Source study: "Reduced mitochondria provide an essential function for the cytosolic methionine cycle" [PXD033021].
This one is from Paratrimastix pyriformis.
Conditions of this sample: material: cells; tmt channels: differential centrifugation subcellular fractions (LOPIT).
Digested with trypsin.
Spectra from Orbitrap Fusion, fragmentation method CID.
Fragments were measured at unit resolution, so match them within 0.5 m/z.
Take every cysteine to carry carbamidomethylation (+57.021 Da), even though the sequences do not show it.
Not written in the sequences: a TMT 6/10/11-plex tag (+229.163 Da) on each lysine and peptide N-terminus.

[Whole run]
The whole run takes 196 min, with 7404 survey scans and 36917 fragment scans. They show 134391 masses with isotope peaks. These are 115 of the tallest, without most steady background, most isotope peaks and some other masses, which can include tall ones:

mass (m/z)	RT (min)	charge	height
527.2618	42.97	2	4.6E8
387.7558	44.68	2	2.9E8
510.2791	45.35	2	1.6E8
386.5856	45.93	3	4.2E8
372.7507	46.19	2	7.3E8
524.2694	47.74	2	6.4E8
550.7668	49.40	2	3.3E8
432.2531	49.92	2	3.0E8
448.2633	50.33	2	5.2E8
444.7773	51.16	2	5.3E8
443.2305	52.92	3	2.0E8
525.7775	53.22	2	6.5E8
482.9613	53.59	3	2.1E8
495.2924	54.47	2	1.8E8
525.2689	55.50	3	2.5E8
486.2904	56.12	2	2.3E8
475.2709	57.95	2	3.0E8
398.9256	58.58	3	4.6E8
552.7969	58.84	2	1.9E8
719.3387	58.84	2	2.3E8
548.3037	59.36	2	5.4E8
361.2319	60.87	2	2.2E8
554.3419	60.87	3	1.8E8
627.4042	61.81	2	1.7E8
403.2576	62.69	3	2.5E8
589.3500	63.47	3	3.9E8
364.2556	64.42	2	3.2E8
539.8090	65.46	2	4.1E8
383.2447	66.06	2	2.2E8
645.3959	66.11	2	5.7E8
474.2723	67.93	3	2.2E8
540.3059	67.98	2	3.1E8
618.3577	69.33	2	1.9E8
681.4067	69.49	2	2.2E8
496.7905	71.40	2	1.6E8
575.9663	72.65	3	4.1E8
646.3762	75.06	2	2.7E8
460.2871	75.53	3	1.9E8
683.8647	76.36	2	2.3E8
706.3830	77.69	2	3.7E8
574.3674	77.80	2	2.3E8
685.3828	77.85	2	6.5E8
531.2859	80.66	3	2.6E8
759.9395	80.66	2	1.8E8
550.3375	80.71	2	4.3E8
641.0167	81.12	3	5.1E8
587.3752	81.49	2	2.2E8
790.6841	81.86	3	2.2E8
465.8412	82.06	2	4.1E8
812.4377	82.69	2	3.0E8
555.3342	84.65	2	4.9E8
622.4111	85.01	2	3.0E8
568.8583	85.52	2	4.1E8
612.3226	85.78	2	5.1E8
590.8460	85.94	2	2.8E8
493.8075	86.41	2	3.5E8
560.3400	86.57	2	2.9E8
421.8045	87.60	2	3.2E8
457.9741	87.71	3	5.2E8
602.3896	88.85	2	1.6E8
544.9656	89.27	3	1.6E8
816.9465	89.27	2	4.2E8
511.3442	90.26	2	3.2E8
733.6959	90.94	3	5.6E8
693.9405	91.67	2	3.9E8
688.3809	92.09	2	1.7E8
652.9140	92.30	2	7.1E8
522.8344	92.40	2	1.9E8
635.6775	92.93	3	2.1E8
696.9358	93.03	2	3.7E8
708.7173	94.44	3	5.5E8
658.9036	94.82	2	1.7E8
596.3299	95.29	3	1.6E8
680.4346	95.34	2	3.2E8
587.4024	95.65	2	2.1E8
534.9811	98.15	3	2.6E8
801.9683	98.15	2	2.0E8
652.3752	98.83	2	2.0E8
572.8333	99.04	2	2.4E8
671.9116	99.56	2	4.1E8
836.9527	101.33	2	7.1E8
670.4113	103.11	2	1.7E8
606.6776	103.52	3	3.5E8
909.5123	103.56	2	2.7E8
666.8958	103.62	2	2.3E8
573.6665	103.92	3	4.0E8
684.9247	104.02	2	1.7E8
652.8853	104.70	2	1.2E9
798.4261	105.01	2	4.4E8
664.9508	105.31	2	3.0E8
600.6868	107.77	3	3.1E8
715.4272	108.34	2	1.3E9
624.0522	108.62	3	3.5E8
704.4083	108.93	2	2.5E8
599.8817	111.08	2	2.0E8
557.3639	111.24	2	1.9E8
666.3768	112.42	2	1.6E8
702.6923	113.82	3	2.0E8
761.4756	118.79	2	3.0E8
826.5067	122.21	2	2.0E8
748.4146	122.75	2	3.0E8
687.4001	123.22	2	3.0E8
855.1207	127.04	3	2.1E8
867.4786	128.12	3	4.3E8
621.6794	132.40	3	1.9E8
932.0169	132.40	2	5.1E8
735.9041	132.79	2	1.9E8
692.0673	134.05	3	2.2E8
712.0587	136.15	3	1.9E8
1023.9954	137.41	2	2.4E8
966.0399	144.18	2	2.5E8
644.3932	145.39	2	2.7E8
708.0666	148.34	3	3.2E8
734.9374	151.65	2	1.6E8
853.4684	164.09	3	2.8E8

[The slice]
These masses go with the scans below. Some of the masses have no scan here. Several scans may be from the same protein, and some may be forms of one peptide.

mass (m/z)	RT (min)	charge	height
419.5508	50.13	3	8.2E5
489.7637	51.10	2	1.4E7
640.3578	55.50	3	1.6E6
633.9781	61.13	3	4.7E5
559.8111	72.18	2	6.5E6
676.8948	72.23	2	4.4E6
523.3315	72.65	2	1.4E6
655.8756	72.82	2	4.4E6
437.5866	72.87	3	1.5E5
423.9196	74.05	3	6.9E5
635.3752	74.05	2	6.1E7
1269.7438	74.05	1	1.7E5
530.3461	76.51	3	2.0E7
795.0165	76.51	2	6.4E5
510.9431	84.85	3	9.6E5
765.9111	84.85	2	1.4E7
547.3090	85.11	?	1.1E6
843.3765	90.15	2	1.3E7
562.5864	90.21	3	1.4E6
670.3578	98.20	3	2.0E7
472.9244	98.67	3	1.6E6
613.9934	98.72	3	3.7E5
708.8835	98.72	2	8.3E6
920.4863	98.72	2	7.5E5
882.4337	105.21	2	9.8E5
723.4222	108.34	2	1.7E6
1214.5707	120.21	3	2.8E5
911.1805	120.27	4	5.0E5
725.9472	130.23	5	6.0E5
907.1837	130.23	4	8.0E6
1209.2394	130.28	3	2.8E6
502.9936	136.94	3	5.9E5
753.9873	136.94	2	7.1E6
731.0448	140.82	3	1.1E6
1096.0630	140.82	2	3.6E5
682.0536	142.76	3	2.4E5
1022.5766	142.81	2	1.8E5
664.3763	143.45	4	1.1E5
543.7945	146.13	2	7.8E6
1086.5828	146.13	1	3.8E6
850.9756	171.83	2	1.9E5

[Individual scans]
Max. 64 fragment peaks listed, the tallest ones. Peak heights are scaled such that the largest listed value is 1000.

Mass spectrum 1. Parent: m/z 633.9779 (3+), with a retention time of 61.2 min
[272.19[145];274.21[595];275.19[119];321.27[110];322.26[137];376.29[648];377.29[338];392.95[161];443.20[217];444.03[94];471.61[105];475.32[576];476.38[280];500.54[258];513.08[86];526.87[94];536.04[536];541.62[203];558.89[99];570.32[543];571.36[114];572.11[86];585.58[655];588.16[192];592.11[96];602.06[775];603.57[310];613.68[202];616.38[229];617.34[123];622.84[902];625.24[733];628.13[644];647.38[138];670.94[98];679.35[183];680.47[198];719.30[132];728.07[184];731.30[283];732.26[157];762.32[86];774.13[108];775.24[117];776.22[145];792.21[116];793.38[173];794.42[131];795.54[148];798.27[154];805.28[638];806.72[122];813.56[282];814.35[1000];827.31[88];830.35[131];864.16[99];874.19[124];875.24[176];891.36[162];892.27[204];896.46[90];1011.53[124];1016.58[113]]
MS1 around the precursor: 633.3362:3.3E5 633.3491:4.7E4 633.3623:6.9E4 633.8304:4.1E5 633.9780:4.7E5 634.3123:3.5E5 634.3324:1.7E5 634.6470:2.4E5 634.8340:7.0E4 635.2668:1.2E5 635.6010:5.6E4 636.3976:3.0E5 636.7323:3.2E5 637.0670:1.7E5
Match: DNMGHTGGAVGIDGDVR
Estimated confidence: 0.99
From: 26S proteasome regulatory subunit 6B (PAPYR_3139, A0ABQ8UPX1)
Peaks accounted for:
mz,ion
274.21,y2
731.30,y7
830.35,y8
558.89,y12 2+
647.38,b4
392.95,b5 2+
500.54,b8 2+
536.04,b9 2+
585.58,b10 2+
728.07,b13 2+
814.35,b15 2+
628.13,precursor-H2O 3+
732.26,y7 isotope

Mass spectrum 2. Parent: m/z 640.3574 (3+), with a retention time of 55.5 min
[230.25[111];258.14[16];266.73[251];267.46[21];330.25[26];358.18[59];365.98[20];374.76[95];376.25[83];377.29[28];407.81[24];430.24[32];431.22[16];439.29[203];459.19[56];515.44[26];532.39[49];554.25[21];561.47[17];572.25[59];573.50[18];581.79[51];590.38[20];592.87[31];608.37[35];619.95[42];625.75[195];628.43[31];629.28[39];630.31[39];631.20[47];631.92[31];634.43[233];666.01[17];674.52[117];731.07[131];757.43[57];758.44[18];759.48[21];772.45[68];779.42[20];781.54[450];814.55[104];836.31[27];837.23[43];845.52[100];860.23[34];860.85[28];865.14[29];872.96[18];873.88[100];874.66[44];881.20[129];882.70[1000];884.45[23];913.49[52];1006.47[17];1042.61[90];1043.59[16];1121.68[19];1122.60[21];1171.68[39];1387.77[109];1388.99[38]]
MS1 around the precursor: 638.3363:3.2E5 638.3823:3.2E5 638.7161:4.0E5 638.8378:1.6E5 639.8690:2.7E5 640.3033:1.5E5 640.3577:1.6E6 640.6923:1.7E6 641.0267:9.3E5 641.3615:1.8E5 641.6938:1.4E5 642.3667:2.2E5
Match: QTIGQGVEETDRK
Estimated confidence: 0.99
From: Pre-mRNA-processing factor 6 (PAPYR_10087, A0ABQ8U9I2)
Peaks accounted for:
mz,ion
376.25,y1
532.39,y2
266.73,y2 2+
374.76,y4 2+
439.29,y5 2+
1006.47,y6
581.79,y8 2+
674.52,y10 2+
731.07,y11 2+
781.54,y12 2+
358.18,b1
459.19,b2
230.25,b2 2+
572.25,b3
629.28,b4
757.43,b5
814.55,b6
407.81,b6 2+
913.49,b7
1042.61,b8
1171.68,b9
1387.77,b11
554.25,b3-H2O
330.25,a1
634.43,precursor-H2O 3+
377.29,y1 isotope
758.44,b5 isotope
1043.59,b8 isotope

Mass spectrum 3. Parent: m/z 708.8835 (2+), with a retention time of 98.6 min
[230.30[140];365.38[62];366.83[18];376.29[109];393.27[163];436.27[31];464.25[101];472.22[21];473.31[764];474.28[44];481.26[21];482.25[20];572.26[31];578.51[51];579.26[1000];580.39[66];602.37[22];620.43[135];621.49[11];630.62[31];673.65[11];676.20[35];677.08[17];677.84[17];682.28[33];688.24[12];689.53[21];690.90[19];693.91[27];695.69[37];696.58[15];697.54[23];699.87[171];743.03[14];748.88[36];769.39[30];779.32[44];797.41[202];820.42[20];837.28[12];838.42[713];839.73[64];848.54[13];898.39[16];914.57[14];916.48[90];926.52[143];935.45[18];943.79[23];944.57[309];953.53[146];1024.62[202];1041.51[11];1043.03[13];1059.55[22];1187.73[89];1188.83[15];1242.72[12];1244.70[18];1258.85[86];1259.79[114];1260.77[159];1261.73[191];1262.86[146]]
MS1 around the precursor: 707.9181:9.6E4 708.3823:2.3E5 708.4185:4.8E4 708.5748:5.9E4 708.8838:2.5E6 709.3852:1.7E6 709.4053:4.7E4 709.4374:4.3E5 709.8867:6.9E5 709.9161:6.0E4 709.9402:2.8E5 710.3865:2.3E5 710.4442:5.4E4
Match: YADMSFPK
Estimated confidence: 0.99
From: Microtubule-associated protein (PAPYR_3485, A0ABQ8USV7)
Peaks accounted for:
mz,ion
376.29,y1
473.31,y2
620.43,y3
838.42,y5
953.53,y6
1024.62,y7
393.27,b1
464.25,b2
579.26,b3
797.41,b5
944.57,b6
1041.51,b7
602.37,y3-H2O
689.53,y4-H2O
820.42,y5-H2O
779.32,b5-H2O
926.52,b6-H2O
365.38,a1
436.27,a2
682.28,a4
769.39,a5
916.48,a6
699.87,precursor-H2O 2+
474.28,y2 isotope
580.39,b3 isotope
621.49,y3 isotope

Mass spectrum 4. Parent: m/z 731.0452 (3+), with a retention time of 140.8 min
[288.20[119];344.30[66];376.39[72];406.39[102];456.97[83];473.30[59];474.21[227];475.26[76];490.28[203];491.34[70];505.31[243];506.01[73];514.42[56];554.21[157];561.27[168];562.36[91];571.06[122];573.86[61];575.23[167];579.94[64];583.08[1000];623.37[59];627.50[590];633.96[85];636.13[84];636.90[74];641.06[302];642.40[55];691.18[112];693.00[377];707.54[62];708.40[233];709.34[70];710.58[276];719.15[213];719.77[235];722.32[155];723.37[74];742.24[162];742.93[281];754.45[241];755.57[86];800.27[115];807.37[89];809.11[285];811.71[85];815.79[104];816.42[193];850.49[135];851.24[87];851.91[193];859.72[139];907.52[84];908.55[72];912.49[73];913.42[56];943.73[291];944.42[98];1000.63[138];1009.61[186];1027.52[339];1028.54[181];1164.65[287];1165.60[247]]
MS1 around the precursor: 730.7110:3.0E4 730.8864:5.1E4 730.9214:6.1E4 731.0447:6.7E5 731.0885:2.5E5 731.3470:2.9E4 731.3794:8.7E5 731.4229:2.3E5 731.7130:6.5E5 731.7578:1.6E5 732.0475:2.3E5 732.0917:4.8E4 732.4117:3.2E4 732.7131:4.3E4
Match: NPLSLGTDPCGQFTWLR
Estimated confidence: 0.99
From: Smpdl3a protein (PAPYR_9755, A0ABQ8U7H0)
Peaks accounted for:
mz,ion
288.20,y2
474.21,y3
575.23,y4
722.32,y5
907.52,y7
1164.65,y9
583.08,y9 2+
719.77,y12 2+
344.30,b1
754.45,b5
912.49,b7
1027.52,b8
514.42,b8 2+
809.11,b13 2+
859.72,b14 2+
573.86,y9-H2O 2+
623.37,b4-H2O
505.31,b8-H2O 2+
633.96,b10-H2O 2+
850.49,y6 or b14-H2O 2+
475.26,y3 isotope
723.37,y5 isotope
755.57,b5 isotope
1028.54,b8 isotope
1165.60,y9 isotope

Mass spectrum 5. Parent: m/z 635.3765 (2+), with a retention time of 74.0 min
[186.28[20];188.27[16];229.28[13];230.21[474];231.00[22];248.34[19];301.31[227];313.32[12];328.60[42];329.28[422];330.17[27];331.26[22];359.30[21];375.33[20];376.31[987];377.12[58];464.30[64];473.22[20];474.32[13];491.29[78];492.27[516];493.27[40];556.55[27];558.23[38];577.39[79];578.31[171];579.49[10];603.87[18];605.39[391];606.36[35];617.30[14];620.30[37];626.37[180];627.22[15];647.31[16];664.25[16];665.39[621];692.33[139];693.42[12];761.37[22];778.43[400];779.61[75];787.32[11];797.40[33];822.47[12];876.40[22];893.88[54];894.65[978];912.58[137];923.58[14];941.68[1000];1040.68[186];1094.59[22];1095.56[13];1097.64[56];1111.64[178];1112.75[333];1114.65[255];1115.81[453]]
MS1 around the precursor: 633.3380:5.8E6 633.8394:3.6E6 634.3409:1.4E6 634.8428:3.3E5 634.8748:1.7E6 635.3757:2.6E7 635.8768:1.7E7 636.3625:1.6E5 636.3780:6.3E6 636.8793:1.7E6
Match: VYISSDK
Estimated confidence: 0.99
From: H/ACA ribonucleoprotein complex subunit (PAPYR_1175, A0ABQ8USB6)
Peaks accounted for:
mz,ion
376.31,y1
491.29,y2
578.31,y3
665.39,y4
778.43,y5
941.68,y6
329.28,b1
492.27,b2
605.39,b3
692.33,b4
894.65,b6
359.30,y1-NH3
876.40,b6-H2O
301.31,a1
464.30,a2
577.39,a3
626.37,precursor-H2O 2+
377.12,y1 isotope
493.27,b2 isotope
579.49,y3 isotope
606.36,b3 isotope
693.42,b4 isotope
779.61,y5 isotope

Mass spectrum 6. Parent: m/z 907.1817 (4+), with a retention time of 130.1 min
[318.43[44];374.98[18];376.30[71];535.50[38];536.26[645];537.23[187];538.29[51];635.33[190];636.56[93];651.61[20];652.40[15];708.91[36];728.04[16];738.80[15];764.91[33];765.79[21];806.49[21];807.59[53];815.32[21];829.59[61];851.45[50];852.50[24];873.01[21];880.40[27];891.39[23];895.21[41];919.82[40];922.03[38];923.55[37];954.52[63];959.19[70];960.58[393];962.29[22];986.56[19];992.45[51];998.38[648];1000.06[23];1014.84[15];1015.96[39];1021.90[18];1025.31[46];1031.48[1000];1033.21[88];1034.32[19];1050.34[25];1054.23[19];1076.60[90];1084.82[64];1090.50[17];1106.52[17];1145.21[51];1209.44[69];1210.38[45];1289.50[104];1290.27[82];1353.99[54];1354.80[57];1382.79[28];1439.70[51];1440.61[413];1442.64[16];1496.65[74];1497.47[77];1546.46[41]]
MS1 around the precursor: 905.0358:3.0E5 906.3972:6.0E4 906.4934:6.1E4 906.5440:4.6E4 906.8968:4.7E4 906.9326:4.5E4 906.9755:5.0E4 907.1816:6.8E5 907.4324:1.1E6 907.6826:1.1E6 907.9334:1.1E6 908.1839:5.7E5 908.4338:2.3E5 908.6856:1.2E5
Match: DQQSYGPPAEIIEMGAFSHECEGDLVCK
Estimated confidence: 0.90
From: H/ACA ribonucleoprotein complex subunit (PAPYR_1175, A0ABQ8USB6)
Peaks accounted for:
mz,ion
376.30,y1
536.26,y2
635.33,y3
851.45,b5
923.55,b15 2+
959.19,b16 2+
1289.50,b21 2+
1439.70,b24 2+
1031.48,y7-H2O
880.40,a6
537.23,y2 isotope
852.50,b5 isotope

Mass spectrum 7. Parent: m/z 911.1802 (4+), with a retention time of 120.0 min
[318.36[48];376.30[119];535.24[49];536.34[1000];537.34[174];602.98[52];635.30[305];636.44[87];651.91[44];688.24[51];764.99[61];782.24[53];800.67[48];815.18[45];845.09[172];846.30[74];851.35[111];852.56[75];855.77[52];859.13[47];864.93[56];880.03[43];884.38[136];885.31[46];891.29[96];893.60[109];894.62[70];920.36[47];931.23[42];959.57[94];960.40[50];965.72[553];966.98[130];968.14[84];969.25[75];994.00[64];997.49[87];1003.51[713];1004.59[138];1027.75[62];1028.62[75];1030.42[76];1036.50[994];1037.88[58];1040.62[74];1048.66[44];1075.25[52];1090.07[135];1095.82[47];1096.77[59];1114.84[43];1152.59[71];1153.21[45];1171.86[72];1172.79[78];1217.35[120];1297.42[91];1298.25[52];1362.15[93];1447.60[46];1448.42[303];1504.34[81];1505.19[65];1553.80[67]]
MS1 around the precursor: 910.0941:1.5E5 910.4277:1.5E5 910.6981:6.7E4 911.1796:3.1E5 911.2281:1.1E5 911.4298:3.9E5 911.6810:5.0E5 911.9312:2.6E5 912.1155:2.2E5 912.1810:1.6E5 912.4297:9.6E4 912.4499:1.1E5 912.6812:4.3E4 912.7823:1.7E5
Against scan 6, the neutral mass is about 15.99 Da heavier. Shared peaks include scan 6's b5, y1, y2 and y3. Moved by the same mass, divided by the ion's charge: that scan's b16 2+ to 966.98, b21 2+ to 1297.42, b24 2+ to 1447.60.
Match: DQQSYGPPAEIIEM[+15.9949]GAFSHECEGDLVCK
Estimated confidence: 0.99
From: H/ACA ribonucleoprotein complex subunit (PAPYR_1175, A0ABQ8USB6)
Peaks accounted for:
mz,ion
376.30,y1
536.34,y2
635.30,y3
318.36,y3 2+
920.36,y6
688.24,b4
851.35,b5
966.98,b16 2+
1040.62,b17 2+
1152.59,b19 2+
1217.35,b20 2+
1297.42,b21 2+
1447.60,b24 2+
1504.34,b25 2+
1553.80,b26 2+
891.29,b6-NH3 or y13 2+
537.34,y2 isotope
636.44,y3 isotope

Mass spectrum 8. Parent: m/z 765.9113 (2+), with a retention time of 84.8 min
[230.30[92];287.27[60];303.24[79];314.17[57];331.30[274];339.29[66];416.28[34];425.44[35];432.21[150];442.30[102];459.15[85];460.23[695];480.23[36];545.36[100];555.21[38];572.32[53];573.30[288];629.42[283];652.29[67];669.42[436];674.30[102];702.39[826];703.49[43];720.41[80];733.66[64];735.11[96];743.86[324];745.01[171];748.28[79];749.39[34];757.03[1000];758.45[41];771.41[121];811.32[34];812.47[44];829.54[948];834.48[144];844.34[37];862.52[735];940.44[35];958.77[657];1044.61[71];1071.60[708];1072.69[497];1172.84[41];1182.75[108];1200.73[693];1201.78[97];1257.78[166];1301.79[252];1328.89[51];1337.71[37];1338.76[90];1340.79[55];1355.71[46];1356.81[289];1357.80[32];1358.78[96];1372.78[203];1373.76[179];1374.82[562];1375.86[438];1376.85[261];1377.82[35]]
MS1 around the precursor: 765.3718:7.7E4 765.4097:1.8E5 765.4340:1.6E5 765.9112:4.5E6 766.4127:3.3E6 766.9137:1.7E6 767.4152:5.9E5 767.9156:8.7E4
Match: TEIECPLQGVR
Estimated confidence: 0.99
From: Microtubule-associated protein (PAPYR_3485, A0ABQ8USV7)
Peaks accounted for:
mz,ion
572.32,y5
669.42,y6
829.54,y7
958.77,y8
1071.60,y9
1200.73,y10
460.23,b2
573.30,b3
702.39,b4
862.52,b5
1257.78,b9
1356.81,b10
812.47,y7-NH3
1182.75,b8-H2O
1338.76,b10-H2O
303.24,a1
545.36,a3
834.48,a5
1044.61,a7
1328.89,a10
331.30,y3 or b1
442.30,b2-H2O or y4-NH3
757.03,precursor-H2O 2+
703.49,b4 isotope
1201.78,y10 isotope
1357.80,b10 isotope

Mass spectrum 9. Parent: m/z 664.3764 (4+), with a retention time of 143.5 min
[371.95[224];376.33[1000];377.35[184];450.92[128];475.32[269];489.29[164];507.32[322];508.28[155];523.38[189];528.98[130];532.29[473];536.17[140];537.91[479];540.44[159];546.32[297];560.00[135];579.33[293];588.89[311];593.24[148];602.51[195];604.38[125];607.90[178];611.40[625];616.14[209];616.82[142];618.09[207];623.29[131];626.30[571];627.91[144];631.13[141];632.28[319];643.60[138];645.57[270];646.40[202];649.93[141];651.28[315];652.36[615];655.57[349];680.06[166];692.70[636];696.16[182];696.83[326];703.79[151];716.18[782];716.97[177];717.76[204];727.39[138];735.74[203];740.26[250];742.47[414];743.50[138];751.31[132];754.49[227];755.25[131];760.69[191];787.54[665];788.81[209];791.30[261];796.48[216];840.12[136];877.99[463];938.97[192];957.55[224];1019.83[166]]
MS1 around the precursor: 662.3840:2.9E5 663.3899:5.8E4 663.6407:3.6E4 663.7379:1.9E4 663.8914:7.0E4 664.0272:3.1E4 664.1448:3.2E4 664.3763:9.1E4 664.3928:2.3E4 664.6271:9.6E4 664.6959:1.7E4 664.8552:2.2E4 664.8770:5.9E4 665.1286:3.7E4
Match: SIGSGSAGEVFLGSLYGTPVAVK
Estimated confidence: 0.99
From: 26S proteasome regulatory subunit 6B (PAPYR_3139, A0ABQ8UPX1)
Peaks accounted for:
mz,ion
376.33,y1
475.32,y2
546.32,y3
645.57,y4
742.47,y5
450.92,y7 2+
532.29,y8 2+
588.89,y9 2+
611.40,b11 2+
696.83,b13 2+
796.48,b15 2+
877.99,b16 2+
787.54,b15-H2O 2+
377.35,y1 isotope
743.50,y5 isotope

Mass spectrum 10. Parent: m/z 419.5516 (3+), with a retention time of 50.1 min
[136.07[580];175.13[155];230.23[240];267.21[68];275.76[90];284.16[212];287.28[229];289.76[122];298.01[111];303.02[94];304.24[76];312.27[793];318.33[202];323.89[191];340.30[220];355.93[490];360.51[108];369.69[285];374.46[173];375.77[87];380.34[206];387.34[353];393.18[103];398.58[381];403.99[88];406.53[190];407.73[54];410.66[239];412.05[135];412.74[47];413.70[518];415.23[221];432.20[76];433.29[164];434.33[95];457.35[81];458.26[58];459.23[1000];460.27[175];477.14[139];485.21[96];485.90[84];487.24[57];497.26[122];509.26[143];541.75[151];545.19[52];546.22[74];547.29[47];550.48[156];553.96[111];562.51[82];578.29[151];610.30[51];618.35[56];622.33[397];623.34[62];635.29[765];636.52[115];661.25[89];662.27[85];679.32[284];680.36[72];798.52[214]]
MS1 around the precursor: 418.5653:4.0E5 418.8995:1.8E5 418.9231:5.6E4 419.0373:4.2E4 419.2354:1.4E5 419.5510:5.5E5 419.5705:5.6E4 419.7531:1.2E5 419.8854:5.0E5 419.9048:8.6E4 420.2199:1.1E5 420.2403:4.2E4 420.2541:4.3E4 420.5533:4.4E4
Match: none found

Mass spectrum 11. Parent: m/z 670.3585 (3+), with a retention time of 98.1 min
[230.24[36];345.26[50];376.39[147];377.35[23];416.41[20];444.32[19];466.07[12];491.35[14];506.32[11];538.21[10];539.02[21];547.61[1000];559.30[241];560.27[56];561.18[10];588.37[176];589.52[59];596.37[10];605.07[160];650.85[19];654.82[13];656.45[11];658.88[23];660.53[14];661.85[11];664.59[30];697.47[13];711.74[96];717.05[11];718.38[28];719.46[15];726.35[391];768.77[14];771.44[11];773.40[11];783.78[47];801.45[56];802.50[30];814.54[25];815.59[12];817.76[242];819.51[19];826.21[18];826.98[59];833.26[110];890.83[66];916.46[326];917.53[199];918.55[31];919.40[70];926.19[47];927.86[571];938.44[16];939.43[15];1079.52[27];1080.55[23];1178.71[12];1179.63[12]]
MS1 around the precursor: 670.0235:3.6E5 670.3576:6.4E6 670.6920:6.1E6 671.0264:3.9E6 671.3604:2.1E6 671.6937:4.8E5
Match: DVDLEDYVSRPDK
Estimated confidence: 0.99
From: 26S proteasome regulatory subunit 6B (PAPYR_3139, A0ABQ8UPX1)
Peaks accounted for:
mz,ion
376.39,y1
588.37,y3
547.61,y7 2+
605.07,y8 2+
726.35,y10 2+
833.26,y12 2+
345.26,b1
559.30,b3
801.45,b5
916.46,b6
1079.52,b7
711.74,b10 2+
817.76,b12 2+
814.54,y5-NH3
664.59,precursor-H2O 3+
377.35,y1 isotope
560.27,b3 isotope
589.52,y3 isotope
802.50,b5 isotope
815.59,y5-NH3 isotope
917.53,b6 isotope
1080.55,b7 isotope

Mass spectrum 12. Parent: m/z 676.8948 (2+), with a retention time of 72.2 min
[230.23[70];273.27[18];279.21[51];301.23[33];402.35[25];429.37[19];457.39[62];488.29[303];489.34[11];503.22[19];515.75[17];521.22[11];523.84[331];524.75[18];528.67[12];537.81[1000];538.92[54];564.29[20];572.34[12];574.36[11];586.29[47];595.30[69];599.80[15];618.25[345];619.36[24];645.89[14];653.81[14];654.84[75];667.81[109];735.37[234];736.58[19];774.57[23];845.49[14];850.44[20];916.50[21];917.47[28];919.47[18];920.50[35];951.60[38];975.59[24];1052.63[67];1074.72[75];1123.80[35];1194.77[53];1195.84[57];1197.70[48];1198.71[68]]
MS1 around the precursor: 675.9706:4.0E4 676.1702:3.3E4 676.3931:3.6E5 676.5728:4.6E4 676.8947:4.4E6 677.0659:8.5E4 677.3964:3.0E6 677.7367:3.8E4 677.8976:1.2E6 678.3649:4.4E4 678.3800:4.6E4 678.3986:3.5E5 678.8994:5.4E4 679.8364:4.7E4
Match: ATTDKVPY
Estimated confidence: 0.99
From: H/ACA ribonucleoprotein complex subunit (PAPYR_1175, A0ABQ8USB6)
Peaks accounted for:
mz,ion
279.21,y2
735.37,y4
850.44,y5
951.60,y6
1052.63,y7
301.23,b1
402.35,b2
618.25,b4
975.59,b5
488.29,b5 2+
1074.72,b6
537.81,b6 2+
273.27,a1
667.81,precursor-H2O 2+
619.36,b4 isotope

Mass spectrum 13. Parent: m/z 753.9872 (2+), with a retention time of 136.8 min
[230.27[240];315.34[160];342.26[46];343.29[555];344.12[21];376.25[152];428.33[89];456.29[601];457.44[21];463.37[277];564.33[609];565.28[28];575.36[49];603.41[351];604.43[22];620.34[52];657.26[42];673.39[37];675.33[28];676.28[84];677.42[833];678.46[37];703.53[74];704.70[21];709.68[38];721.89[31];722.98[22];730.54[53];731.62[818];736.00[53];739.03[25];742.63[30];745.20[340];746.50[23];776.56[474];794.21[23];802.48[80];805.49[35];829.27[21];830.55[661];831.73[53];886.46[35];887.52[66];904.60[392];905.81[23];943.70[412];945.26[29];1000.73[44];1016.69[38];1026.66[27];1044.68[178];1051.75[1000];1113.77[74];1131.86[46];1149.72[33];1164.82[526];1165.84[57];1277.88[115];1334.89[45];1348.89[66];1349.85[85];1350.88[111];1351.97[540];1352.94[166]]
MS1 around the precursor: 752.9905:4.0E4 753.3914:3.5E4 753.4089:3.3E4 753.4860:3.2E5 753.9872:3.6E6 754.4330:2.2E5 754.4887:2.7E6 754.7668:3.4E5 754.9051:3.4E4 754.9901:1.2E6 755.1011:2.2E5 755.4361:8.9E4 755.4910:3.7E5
Match: LIFQVITSK
Estimated confidence: 0.99
From: 26S proteasome regulatory subunit 6B (PAPYR_3139, A0ABQ8UPX1)
Peaks accounted for:
mz,ion
376.25,y1
463.37,y2
564.33,y3
677.42,y4
776.56,y5
904.60,y6
1051.75,y7
1164.82,y8
343.29,b1
456.29,b2
603.41,b3
731.62,b4
830.55,b5
943.70,b6
1044.68,b7
1131.86,b8
887.52,y6-NH3
1026.66,b7-H2O
1113.77,b8-H2O
315.34,a1
428.33,a2
575.36,a3
703.53,a4
802.48,a5
1016.69,a7
745.20,precursor-H2O 2+
457.44,b2 isotope
565.28,y3 isotope
604.43,b3 isotope
678.46,y4 isotope
831.73,b5 isotope
1165.84,y8 isotope

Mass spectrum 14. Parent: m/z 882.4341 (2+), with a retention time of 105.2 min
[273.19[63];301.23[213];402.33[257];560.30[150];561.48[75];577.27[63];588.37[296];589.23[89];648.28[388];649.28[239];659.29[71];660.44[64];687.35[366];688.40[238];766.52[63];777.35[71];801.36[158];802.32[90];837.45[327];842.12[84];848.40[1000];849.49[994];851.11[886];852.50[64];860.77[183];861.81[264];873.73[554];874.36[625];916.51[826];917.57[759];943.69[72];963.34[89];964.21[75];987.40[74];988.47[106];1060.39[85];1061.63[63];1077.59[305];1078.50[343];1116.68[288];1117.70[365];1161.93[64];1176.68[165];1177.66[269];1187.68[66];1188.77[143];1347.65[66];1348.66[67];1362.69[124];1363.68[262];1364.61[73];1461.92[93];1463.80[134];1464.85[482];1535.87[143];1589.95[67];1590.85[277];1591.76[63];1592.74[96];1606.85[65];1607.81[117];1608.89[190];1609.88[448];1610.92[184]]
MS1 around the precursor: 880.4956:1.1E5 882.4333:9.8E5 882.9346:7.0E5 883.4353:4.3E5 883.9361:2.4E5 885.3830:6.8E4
Match: ATWVNDAEACLER
Estimated confidence: 0.99
From: Pre-mRNA-processing factor 6 (PAPYR_10087, A0ABQ8U9I2)
Peaks accounted for:
mz,ion
577.27,y4
648.28,y5
777.35,y6
848.40,y7
963.34,y8
1077.59,y9
1176.68,y10
1362.69,y11
1463.80,y12
301.23,b1
402.33,b2
588.37,b3
687.35,b4
801.36,b5
916.51,b6
987.40,b7
1116.68,b8
1187.68,b9
1347.65,b10
1589.95,b12
1060.39,y9-NH3
273.19,a1
560.30,y4-NH3 or a3
873.73,precursor-H2O 2+
874.36,precursor-NH3 2+
589.23,b3 isotope
802.32,b5 isotope
1348.66,b10 isotope

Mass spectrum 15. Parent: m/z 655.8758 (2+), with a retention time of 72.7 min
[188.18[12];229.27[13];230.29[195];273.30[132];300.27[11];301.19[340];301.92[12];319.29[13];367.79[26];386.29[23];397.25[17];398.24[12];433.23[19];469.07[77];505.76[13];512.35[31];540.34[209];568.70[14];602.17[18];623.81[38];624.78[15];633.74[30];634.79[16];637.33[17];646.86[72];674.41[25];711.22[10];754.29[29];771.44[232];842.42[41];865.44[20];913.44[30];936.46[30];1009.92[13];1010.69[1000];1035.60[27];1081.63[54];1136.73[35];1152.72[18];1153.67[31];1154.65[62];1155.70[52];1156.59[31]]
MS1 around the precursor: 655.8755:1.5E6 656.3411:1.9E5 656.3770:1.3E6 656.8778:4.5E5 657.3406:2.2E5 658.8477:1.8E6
Match: APAAPPMAVTR
Estimated confidence: 0.99
From: Microtubule-associated protein (PAPYR_3485, A0ABQ8USV7)
Peaks accounted for:
mz,ion
674.41,y6
771.44,y7
386.29,y7 2+
842.42,y8
913.44,y9
1010.69,y10
301.19,b1
540.34,b4
936.46,b8
1035.60,b9
1136.73,b10
273.30,a1
512.35,a4
646.86,precursor-H2O 2+

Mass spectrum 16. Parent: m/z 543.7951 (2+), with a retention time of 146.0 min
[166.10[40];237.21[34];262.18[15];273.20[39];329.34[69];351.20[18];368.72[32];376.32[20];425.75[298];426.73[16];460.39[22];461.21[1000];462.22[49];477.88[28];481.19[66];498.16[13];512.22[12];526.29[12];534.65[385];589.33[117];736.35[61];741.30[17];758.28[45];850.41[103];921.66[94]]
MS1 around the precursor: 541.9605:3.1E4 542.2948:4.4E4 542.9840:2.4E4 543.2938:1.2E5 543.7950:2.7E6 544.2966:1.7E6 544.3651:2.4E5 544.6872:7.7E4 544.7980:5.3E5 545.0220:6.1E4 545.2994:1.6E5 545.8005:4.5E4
Match: VPYFNAF
Estimated confidence: 0.99
From: H/ACA ribonucleoprotein complex subunit (PAPYR_1175, A0ABQ8USB6)
Peaks accounted for:
mz,ion
166.10,y1
237.21,y2
351.20,y3
758.28,y6
329.34,b1
589.33,b3
736.35,b4
850.41,b5
921.66,b6
481.19,y4-NH3
534.65,precursor-H2O 2+

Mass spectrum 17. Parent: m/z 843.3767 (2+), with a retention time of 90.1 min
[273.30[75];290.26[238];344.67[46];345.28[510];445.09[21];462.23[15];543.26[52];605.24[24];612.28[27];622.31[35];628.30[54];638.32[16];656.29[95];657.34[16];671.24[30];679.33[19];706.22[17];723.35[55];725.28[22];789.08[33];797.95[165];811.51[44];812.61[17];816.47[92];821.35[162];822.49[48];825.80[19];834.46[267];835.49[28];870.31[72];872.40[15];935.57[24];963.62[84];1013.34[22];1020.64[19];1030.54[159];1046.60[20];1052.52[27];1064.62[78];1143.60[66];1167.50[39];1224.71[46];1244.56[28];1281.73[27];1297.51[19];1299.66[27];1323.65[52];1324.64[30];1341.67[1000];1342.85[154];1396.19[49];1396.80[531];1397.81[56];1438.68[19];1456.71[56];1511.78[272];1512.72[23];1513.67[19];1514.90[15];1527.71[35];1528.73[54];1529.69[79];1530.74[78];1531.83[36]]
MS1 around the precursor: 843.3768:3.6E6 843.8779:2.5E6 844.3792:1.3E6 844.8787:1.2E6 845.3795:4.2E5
Match: DPTLCFTCGDDR
Estimated confidence: 0.99
From: Microtubule-associated protein (PAPYR_3485, A0ABQ8USV7)
Peaks accounted for:
mz,ion
290.26,y2
462.23,y4
622.31,y5
723.35,y6
870.31,y7
1030.54,y8
1143.60,y9
1244.56,y10
1341.67,y11
345.28,b1
543.26,b3
656.29,b4
816.47,b5
963.62,b6
1064.62,b7
1224.71,b8
1281.73,b9
1396.80,b10
1511.78,b11
273.30,y2-NH3
605.24,y5-NH3
1323.65,y11-H2O
1046.60,b7-H2O
935.57,a6
834.46,precursor-H2O 2+
657.34,b4 isotope
1342.85,y11 isotope
1397.81,b10 isotope
1512.72,b11 isotope

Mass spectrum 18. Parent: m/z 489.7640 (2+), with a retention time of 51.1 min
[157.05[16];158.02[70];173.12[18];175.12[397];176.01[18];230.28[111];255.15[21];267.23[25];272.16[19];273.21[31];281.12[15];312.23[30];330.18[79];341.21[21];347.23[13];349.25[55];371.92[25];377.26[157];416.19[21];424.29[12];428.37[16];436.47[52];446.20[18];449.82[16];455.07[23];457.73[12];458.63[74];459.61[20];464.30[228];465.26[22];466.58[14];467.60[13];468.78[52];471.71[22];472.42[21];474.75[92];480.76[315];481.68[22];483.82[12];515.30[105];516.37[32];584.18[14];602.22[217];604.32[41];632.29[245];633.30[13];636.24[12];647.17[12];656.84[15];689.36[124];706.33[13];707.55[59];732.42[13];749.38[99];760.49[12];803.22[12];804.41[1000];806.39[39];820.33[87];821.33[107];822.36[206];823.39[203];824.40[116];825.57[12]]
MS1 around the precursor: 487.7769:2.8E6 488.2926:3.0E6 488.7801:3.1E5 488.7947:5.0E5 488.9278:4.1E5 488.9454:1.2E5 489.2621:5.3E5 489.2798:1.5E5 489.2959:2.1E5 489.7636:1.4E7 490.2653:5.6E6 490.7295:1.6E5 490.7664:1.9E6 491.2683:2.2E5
Match: FSPAGDR
Estimated confidence: 0.98
From: Microtubule-associated protein (PAPYR_3485, A0ABQ8USV7)
Peaks accounted for:
mz,ion
175.12,y1
515.30,y5
602.22,y6
377.26,b1
464.30,b2
632.29,b4
689.36,b5
804.41,b6
158.02,y1-NH3
273.21,y2-NH3
330.18,y3-NH3
349.25,a1
604.32,a4
480.76,precursor-H2O 2+
465.26,b2 isotope
516.37,y5 isotope
633.30,b4 isotope

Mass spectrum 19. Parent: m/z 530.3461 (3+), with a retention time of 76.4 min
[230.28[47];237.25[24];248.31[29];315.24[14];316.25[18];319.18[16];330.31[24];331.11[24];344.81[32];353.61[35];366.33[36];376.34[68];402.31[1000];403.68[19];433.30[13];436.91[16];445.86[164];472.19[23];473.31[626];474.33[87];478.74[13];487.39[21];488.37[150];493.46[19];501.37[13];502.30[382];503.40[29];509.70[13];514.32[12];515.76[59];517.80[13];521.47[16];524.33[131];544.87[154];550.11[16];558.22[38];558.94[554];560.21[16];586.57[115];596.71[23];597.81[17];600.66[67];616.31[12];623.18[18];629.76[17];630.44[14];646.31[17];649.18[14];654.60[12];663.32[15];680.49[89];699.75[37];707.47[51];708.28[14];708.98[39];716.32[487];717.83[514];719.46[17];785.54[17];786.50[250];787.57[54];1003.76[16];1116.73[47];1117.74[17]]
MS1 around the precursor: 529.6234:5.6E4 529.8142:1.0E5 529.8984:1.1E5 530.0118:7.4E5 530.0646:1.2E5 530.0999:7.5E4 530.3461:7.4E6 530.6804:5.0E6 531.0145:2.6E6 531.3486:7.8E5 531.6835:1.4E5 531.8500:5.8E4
Match: TKDSLLPK
Estimated confidence: 0.99
From: H/ACA ribonucleoprotein complex subunit (PAPYR_1175, A0ABQ8USB6)
Peaks accounted for:
mz,ion
376.34,y1
473.31,y2
237.25,y2 2+
586.57,y3
699.75,y4
344.81,b2 2+
402.31,b3 2+
445.86,b4 2+
502.30,b5 2+
1116.73,b6
558.94,b6 2+
786.50,y5 or b3-NH3
524.33,precursor-H2O 3+
474.33,y2 isotope
1117.74,b6 isotope

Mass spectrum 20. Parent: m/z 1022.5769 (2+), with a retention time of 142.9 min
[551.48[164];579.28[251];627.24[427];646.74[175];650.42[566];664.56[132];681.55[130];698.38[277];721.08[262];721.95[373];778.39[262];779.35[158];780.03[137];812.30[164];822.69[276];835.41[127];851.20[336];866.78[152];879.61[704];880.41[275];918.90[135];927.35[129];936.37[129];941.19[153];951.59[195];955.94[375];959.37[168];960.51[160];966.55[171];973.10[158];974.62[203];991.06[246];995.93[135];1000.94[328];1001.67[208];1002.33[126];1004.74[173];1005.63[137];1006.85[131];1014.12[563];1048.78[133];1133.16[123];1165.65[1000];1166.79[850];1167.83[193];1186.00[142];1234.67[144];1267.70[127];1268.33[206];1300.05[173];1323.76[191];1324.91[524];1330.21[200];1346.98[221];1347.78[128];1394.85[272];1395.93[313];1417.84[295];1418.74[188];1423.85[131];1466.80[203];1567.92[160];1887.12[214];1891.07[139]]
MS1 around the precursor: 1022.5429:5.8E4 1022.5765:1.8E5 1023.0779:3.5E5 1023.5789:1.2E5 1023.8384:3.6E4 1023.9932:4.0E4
Match: TFTAAGTPAWIAPEILR
Estimated confidence: 0.90
From: 26S proteasome regulatory subunit 6B (PAPYR_3139, A0ABQ8UPX1)
Peaks accounted for:
mz,ion
627.24,y5
698.38,y6
1165.65,y10
1323.76,y12
1394.85,y13
579.28,b3
650.42,b4
778.39,b6
879.61,b7
1417.84,b12
551.48,a3
779.35,b6 isotope
1166.79,y10 isotope
1418.74,b12 isotope

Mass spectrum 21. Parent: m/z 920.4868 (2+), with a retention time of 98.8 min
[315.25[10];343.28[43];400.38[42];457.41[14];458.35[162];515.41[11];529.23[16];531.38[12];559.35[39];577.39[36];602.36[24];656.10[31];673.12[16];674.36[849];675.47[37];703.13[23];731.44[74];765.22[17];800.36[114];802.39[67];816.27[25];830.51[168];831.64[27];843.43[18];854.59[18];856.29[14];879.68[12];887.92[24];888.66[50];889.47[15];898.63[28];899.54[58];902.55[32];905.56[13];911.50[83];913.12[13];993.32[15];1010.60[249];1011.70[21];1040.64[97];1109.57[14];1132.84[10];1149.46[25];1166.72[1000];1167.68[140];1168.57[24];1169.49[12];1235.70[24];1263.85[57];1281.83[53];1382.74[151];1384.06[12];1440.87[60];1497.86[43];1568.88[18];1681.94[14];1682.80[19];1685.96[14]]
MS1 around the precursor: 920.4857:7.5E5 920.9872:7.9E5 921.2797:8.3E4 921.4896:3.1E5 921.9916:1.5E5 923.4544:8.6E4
Match: LDTN[+0.9840]GVPLPSSEQPR
Estimated confidence: 0.99
From: Uncharacterized protein (PAPYR_4331, A0ABQ8US89)
Peaks accounted for:
mz,ion
400.38,y3
800.36,y7
1010.60,y9
1166.72,y11
1281.83,y12
1382.74,y13
1497.86,y14
343.28,b1
458.35,b2
559.35,b3
674.36,b4
731.44,b5
830.51,b6
1040.64,b8
1440.87,b12
1568.88,b13
531.38,a3
802.39,a6
899.54,a7
911.50,precursor-H2O 2+
675.47,b4 isotope
831.64,b6 isotope
1011.70,y9 isotope
1167.68,y11 isotope

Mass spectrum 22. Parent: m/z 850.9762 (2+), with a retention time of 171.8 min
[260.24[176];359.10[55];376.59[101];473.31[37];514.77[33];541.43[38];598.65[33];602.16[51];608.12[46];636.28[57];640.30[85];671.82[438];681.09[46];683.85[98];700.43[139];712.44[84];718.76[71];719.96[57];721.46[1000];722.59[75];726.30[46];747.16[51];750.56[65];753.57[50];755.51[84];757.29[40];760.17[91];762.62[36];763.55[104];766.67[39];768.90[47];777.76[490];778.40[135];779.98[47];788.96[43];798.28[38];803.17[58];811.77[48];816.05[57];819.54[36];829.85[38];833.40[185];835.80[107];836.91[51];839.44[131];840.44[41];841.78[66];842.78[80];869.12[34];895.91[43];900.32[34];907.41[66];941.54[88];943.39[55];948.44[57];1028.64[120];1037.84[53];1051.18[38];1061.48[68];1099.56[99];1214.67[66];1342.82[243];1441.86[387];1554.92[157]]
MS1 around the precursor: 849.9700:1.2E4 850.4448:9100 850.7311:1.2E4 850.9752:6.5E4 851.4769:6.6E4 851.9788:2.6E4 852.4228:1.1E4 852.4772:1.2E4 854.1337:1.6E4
Match: IIALDWSADGAVLQ
Estimated confidence: 0.99
From: Microtubule-associated protein (PAPYR_3485, A0ABQ8USV7)
Peaks accounted for:
mz,ion
260.24,y2
1061.48,y10
640.30,b4
755.51,b5
941.54,b6
1028.64,b7
1099.56,b8
1214.67,b9
1342.82,b11
1441.86,b12
1554.92,b13

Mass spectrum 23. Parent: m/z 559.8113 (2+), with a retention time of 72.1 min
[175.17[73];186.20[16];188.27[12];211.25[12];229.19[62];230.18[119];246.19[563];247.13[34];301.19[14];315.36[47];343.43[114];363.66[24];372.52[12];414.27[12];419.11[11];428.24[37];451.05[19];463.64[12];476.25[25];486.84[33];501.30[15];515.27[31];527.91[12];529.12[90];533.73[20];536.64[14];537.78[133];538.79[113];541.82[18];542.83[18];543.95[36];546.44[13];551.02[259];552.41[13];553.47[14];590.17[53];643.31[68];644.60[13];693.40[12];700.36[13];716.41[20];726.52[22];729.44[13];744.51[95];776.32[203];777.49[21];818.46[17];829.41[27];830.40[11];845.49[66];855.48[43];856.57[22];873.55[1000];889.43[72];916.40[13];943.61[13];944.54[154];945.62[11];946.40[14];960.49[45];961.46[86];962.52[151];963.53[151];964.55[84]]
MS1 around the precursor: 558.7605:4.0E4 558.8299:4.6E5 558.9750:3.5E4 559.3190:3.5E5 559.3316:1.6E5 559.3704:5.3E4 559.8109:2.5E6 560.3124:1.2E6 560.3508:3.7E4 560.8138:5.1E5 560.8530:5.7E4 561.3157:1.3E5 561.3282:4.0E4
Match: LWNTEAR
Estimated confidence: 0.99
From: Microtubule-associated protein (PAPYR_3485, A0ABQ8USV7)
Peaks accounted for:
mz,ion
175.17,y1
246.19,y2
476.25,y4
590.17,y5
776.32,y6
343.43,b1
529.12,b2
643.31,b3
744.51,b4
873.55,b5
944.54,b6
229.19,y2-NH3
726.52,b4-H2O
855.48,b5-H2O
315.36,a1
716.41,a4
845.49,a5
551.02,precursor-H2O 2+
777.49,y6 isotope
945.62,b6 isotope

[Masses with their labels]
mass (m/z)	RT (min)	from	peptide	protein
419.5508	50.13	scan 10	unknown	-
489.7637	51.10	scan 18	FSPAGDR	Microtubule-associated protein (A0ABQ8USV7)
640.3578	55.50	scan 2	QTIGQGVEETDRK	Pre-mRNA-processing factor 6 (A0ABQ8U9I2)
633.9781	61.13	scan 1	DNMGHTGGAVGIDGDVR	26S proteasome regulatory subunit 6B (A0ABQ8UPX1)
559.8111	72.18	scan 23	LWNTEAR	Microtubule-associated protein (A0ABQ8USV7)
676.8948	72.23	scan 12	ATTDKVPY	H/ACA ribonucleoprotein complex subunit (A0ABQ8USB6)
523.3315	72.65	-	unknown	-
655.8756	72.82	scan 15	APAAPPMAVTR	Microtubule-associated protein (A0ABQ8USV7)
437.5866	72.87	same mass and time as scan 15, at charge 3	APAAPPMAVTR	Microtubule-associated protein (A0ABQ8USV7)
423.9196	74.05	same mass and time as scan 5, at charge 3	VYISSDK	H/ACA ribonucleoprotein complex subunit (A0ABQ8USB6)
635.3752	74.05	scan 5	VYISSDK	H/ACA ribonucleoprotein complex subunit (A0ABQ8USB6)
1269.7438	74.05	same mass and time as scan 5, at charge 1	VYISSDK	H/ACA ribonucleoprotein complex subunit (A0ABQ8USB6)
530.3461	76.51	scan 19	TKDSLLPK	H/ACA ribonucleoprotein complex subunit (A0ABQ8USB6)
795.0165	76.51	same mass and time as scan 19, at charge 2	TKDSLLPK	H/ACA ribonucleoprotein complex subunit (A0ABQ8USB6)
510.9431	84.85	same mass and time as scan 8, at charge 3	TEIECPLQGVR	Microtubule-associated protein (A0ABQ8USV7)
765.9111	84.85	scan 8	TEIECPLQGVR	Microtubule-associated protein (A0ABQ8USV7)
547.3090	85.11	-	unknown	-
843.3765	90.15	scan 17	DPTLCFTCGDDR	Microtubule-associated protein (A0ABQ8USV7)
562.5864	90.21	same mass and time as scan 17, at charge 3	DPTLCFTCGDDR	Microtubule-associated protein (A0ABQ8USV7)
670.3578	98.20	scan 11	DVDLEDYVSRPDK	26S proteasome regulatory subunit 6B (A0ABQ8UPX1)
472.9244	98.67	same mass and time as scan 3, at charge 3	YADMSFPK	Microtubule-associated protein (A0ABQ8USV7)
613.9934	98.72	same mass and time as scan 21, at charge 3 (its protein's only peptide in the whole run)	LDTN[+0.9840]GVPLPSSEQPR	Uncharacterized protein (A0ABQ8US89) (rests on one peptide)
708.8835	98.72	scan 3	YADMSFPK	Microtubule-associated protein (A0ABQ8USV7)
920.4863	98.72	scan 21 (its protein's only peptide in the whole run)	LDTN[+0.9840]GVPLPSSEQPR	Uncharacterized protein (A0ABQ8US89) (rests on one peptide)
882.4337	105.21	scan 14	ATWVNDAEACLER	Pre-mRNA-processing factor 6 (A0ABQ8U9I2)
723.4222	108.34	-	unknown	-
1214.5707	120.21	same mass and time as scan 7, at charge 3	DQQSYGPPAEIIEM[+15.9949]GAFSHECEGDLVCK	H/ACA ribonucleoprotein complex subunit (A0ABQ8USB6)
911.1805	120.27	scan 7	DQQSYGPPAEIIEM[+15.9949]GAFSHECEGDLVCK	H/ACA ribonucleoprotein complex subunit (A0ABQ8USB6)
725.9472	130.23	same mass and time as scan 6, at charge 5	DQQSYGPPAEIIEMGAFSHECEGDLVCK	H/ACA ribonucleoprotein complex subunit (A0ABQ8USB6)
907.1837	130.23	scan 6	DQQSYGPPAEIIEMGAFSHECEGDLVCK	H/ACA ribonucleoprotein complex subunit (A0ABQ8USB6)
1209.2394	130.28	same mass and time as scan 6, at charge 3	DQQSYGPPAEIIEMGAFSHECEGDLVCK	H/ACA ribonucleoprotein complex subunit (A0ABQ8USB6)
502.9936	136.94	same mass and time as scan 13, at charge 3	LIFQVITSK	26S proteasome regulatory subunit 6B (A0ABQ8UPX1)
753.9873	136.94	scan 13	LIFQVITSK	26S proteasome regulatory subunit 6B (A0ABQ8UPX1)
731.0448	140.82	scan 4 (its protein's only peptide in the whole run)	NPLSLGTDPCGQFTWLR	Smpdl3a protein (A0ABQ8U7H0) (rests on one peptide)
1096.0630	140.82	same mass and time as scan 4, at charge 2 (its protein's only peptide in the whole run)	NPLSLGTDPCGQFTWLR	Smpdl3a protein (A0ABQ8U7H0) (rests on one peptide)
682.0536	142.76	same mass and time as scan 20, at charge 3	TFTAAGTPAWIAPEILR	26S proteasome regulatory subunit 6B (A0ABQ8UPX1)
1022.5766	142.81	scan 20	TFTAAGTPAWIAPEILR	26S proteasome regulatory subunit 6B (A0ABQ8UPX1)
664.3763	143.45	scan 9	SIGSGSAGEVFLGSLYGTPVAVK	26S proteasome regulatory subunit 6B (A0ABQ8UPX1)
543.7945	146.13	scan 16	VPYFNAF	H/ACA ribonucleoprotein complex subunit (A0ABQ8USB6)
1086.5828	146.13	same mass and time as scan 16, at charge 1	VPYFNAF	H/ACA ribonucleoprotein complex subunit (A0ABQ8USB6)
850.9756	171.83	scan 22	IIALDWSADGAVLQ	Microtubule-associated protein (A0ABQ8USV7)

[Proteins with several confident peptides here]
- Scans 1, 9, 11, 13 and 20: 5 peptides of 26S proteasome regulatory subunit 6B (PAPYR_3139, A0ABQ8UPX1). These scans cover residues 455-471, 1367-1389, 1522-1538, 2242-2250 and 2256-2268 of its 2317 residues.
- Scans 2 and 14: 2 peptides of Pre-mRNA-processing factor 6 (PAPYR_10087, A0ABQ8U9I2). These scans cover residues 158-183 of its 527 residues.
- Scans 3, 8, 15, 17, 18, 22 and 23: 7 peptides of Microtubule-associated protein (PAPYR_3485, A0ABQ8USV7). These scans cover residues 92-102, 168-175, 509-519, 580-591, 595-601, 661-667 and 698-711 of its 841 residues.
- Scans 5, 6, 7, 12, 16 and 19: 5 peptides of H/ACA ribonucleoprotein complex subunit (PAPYR_1175, A0ABQ8USB6). These scans cover residues 33-72, 115-121 and 124-131 of its 199 residues.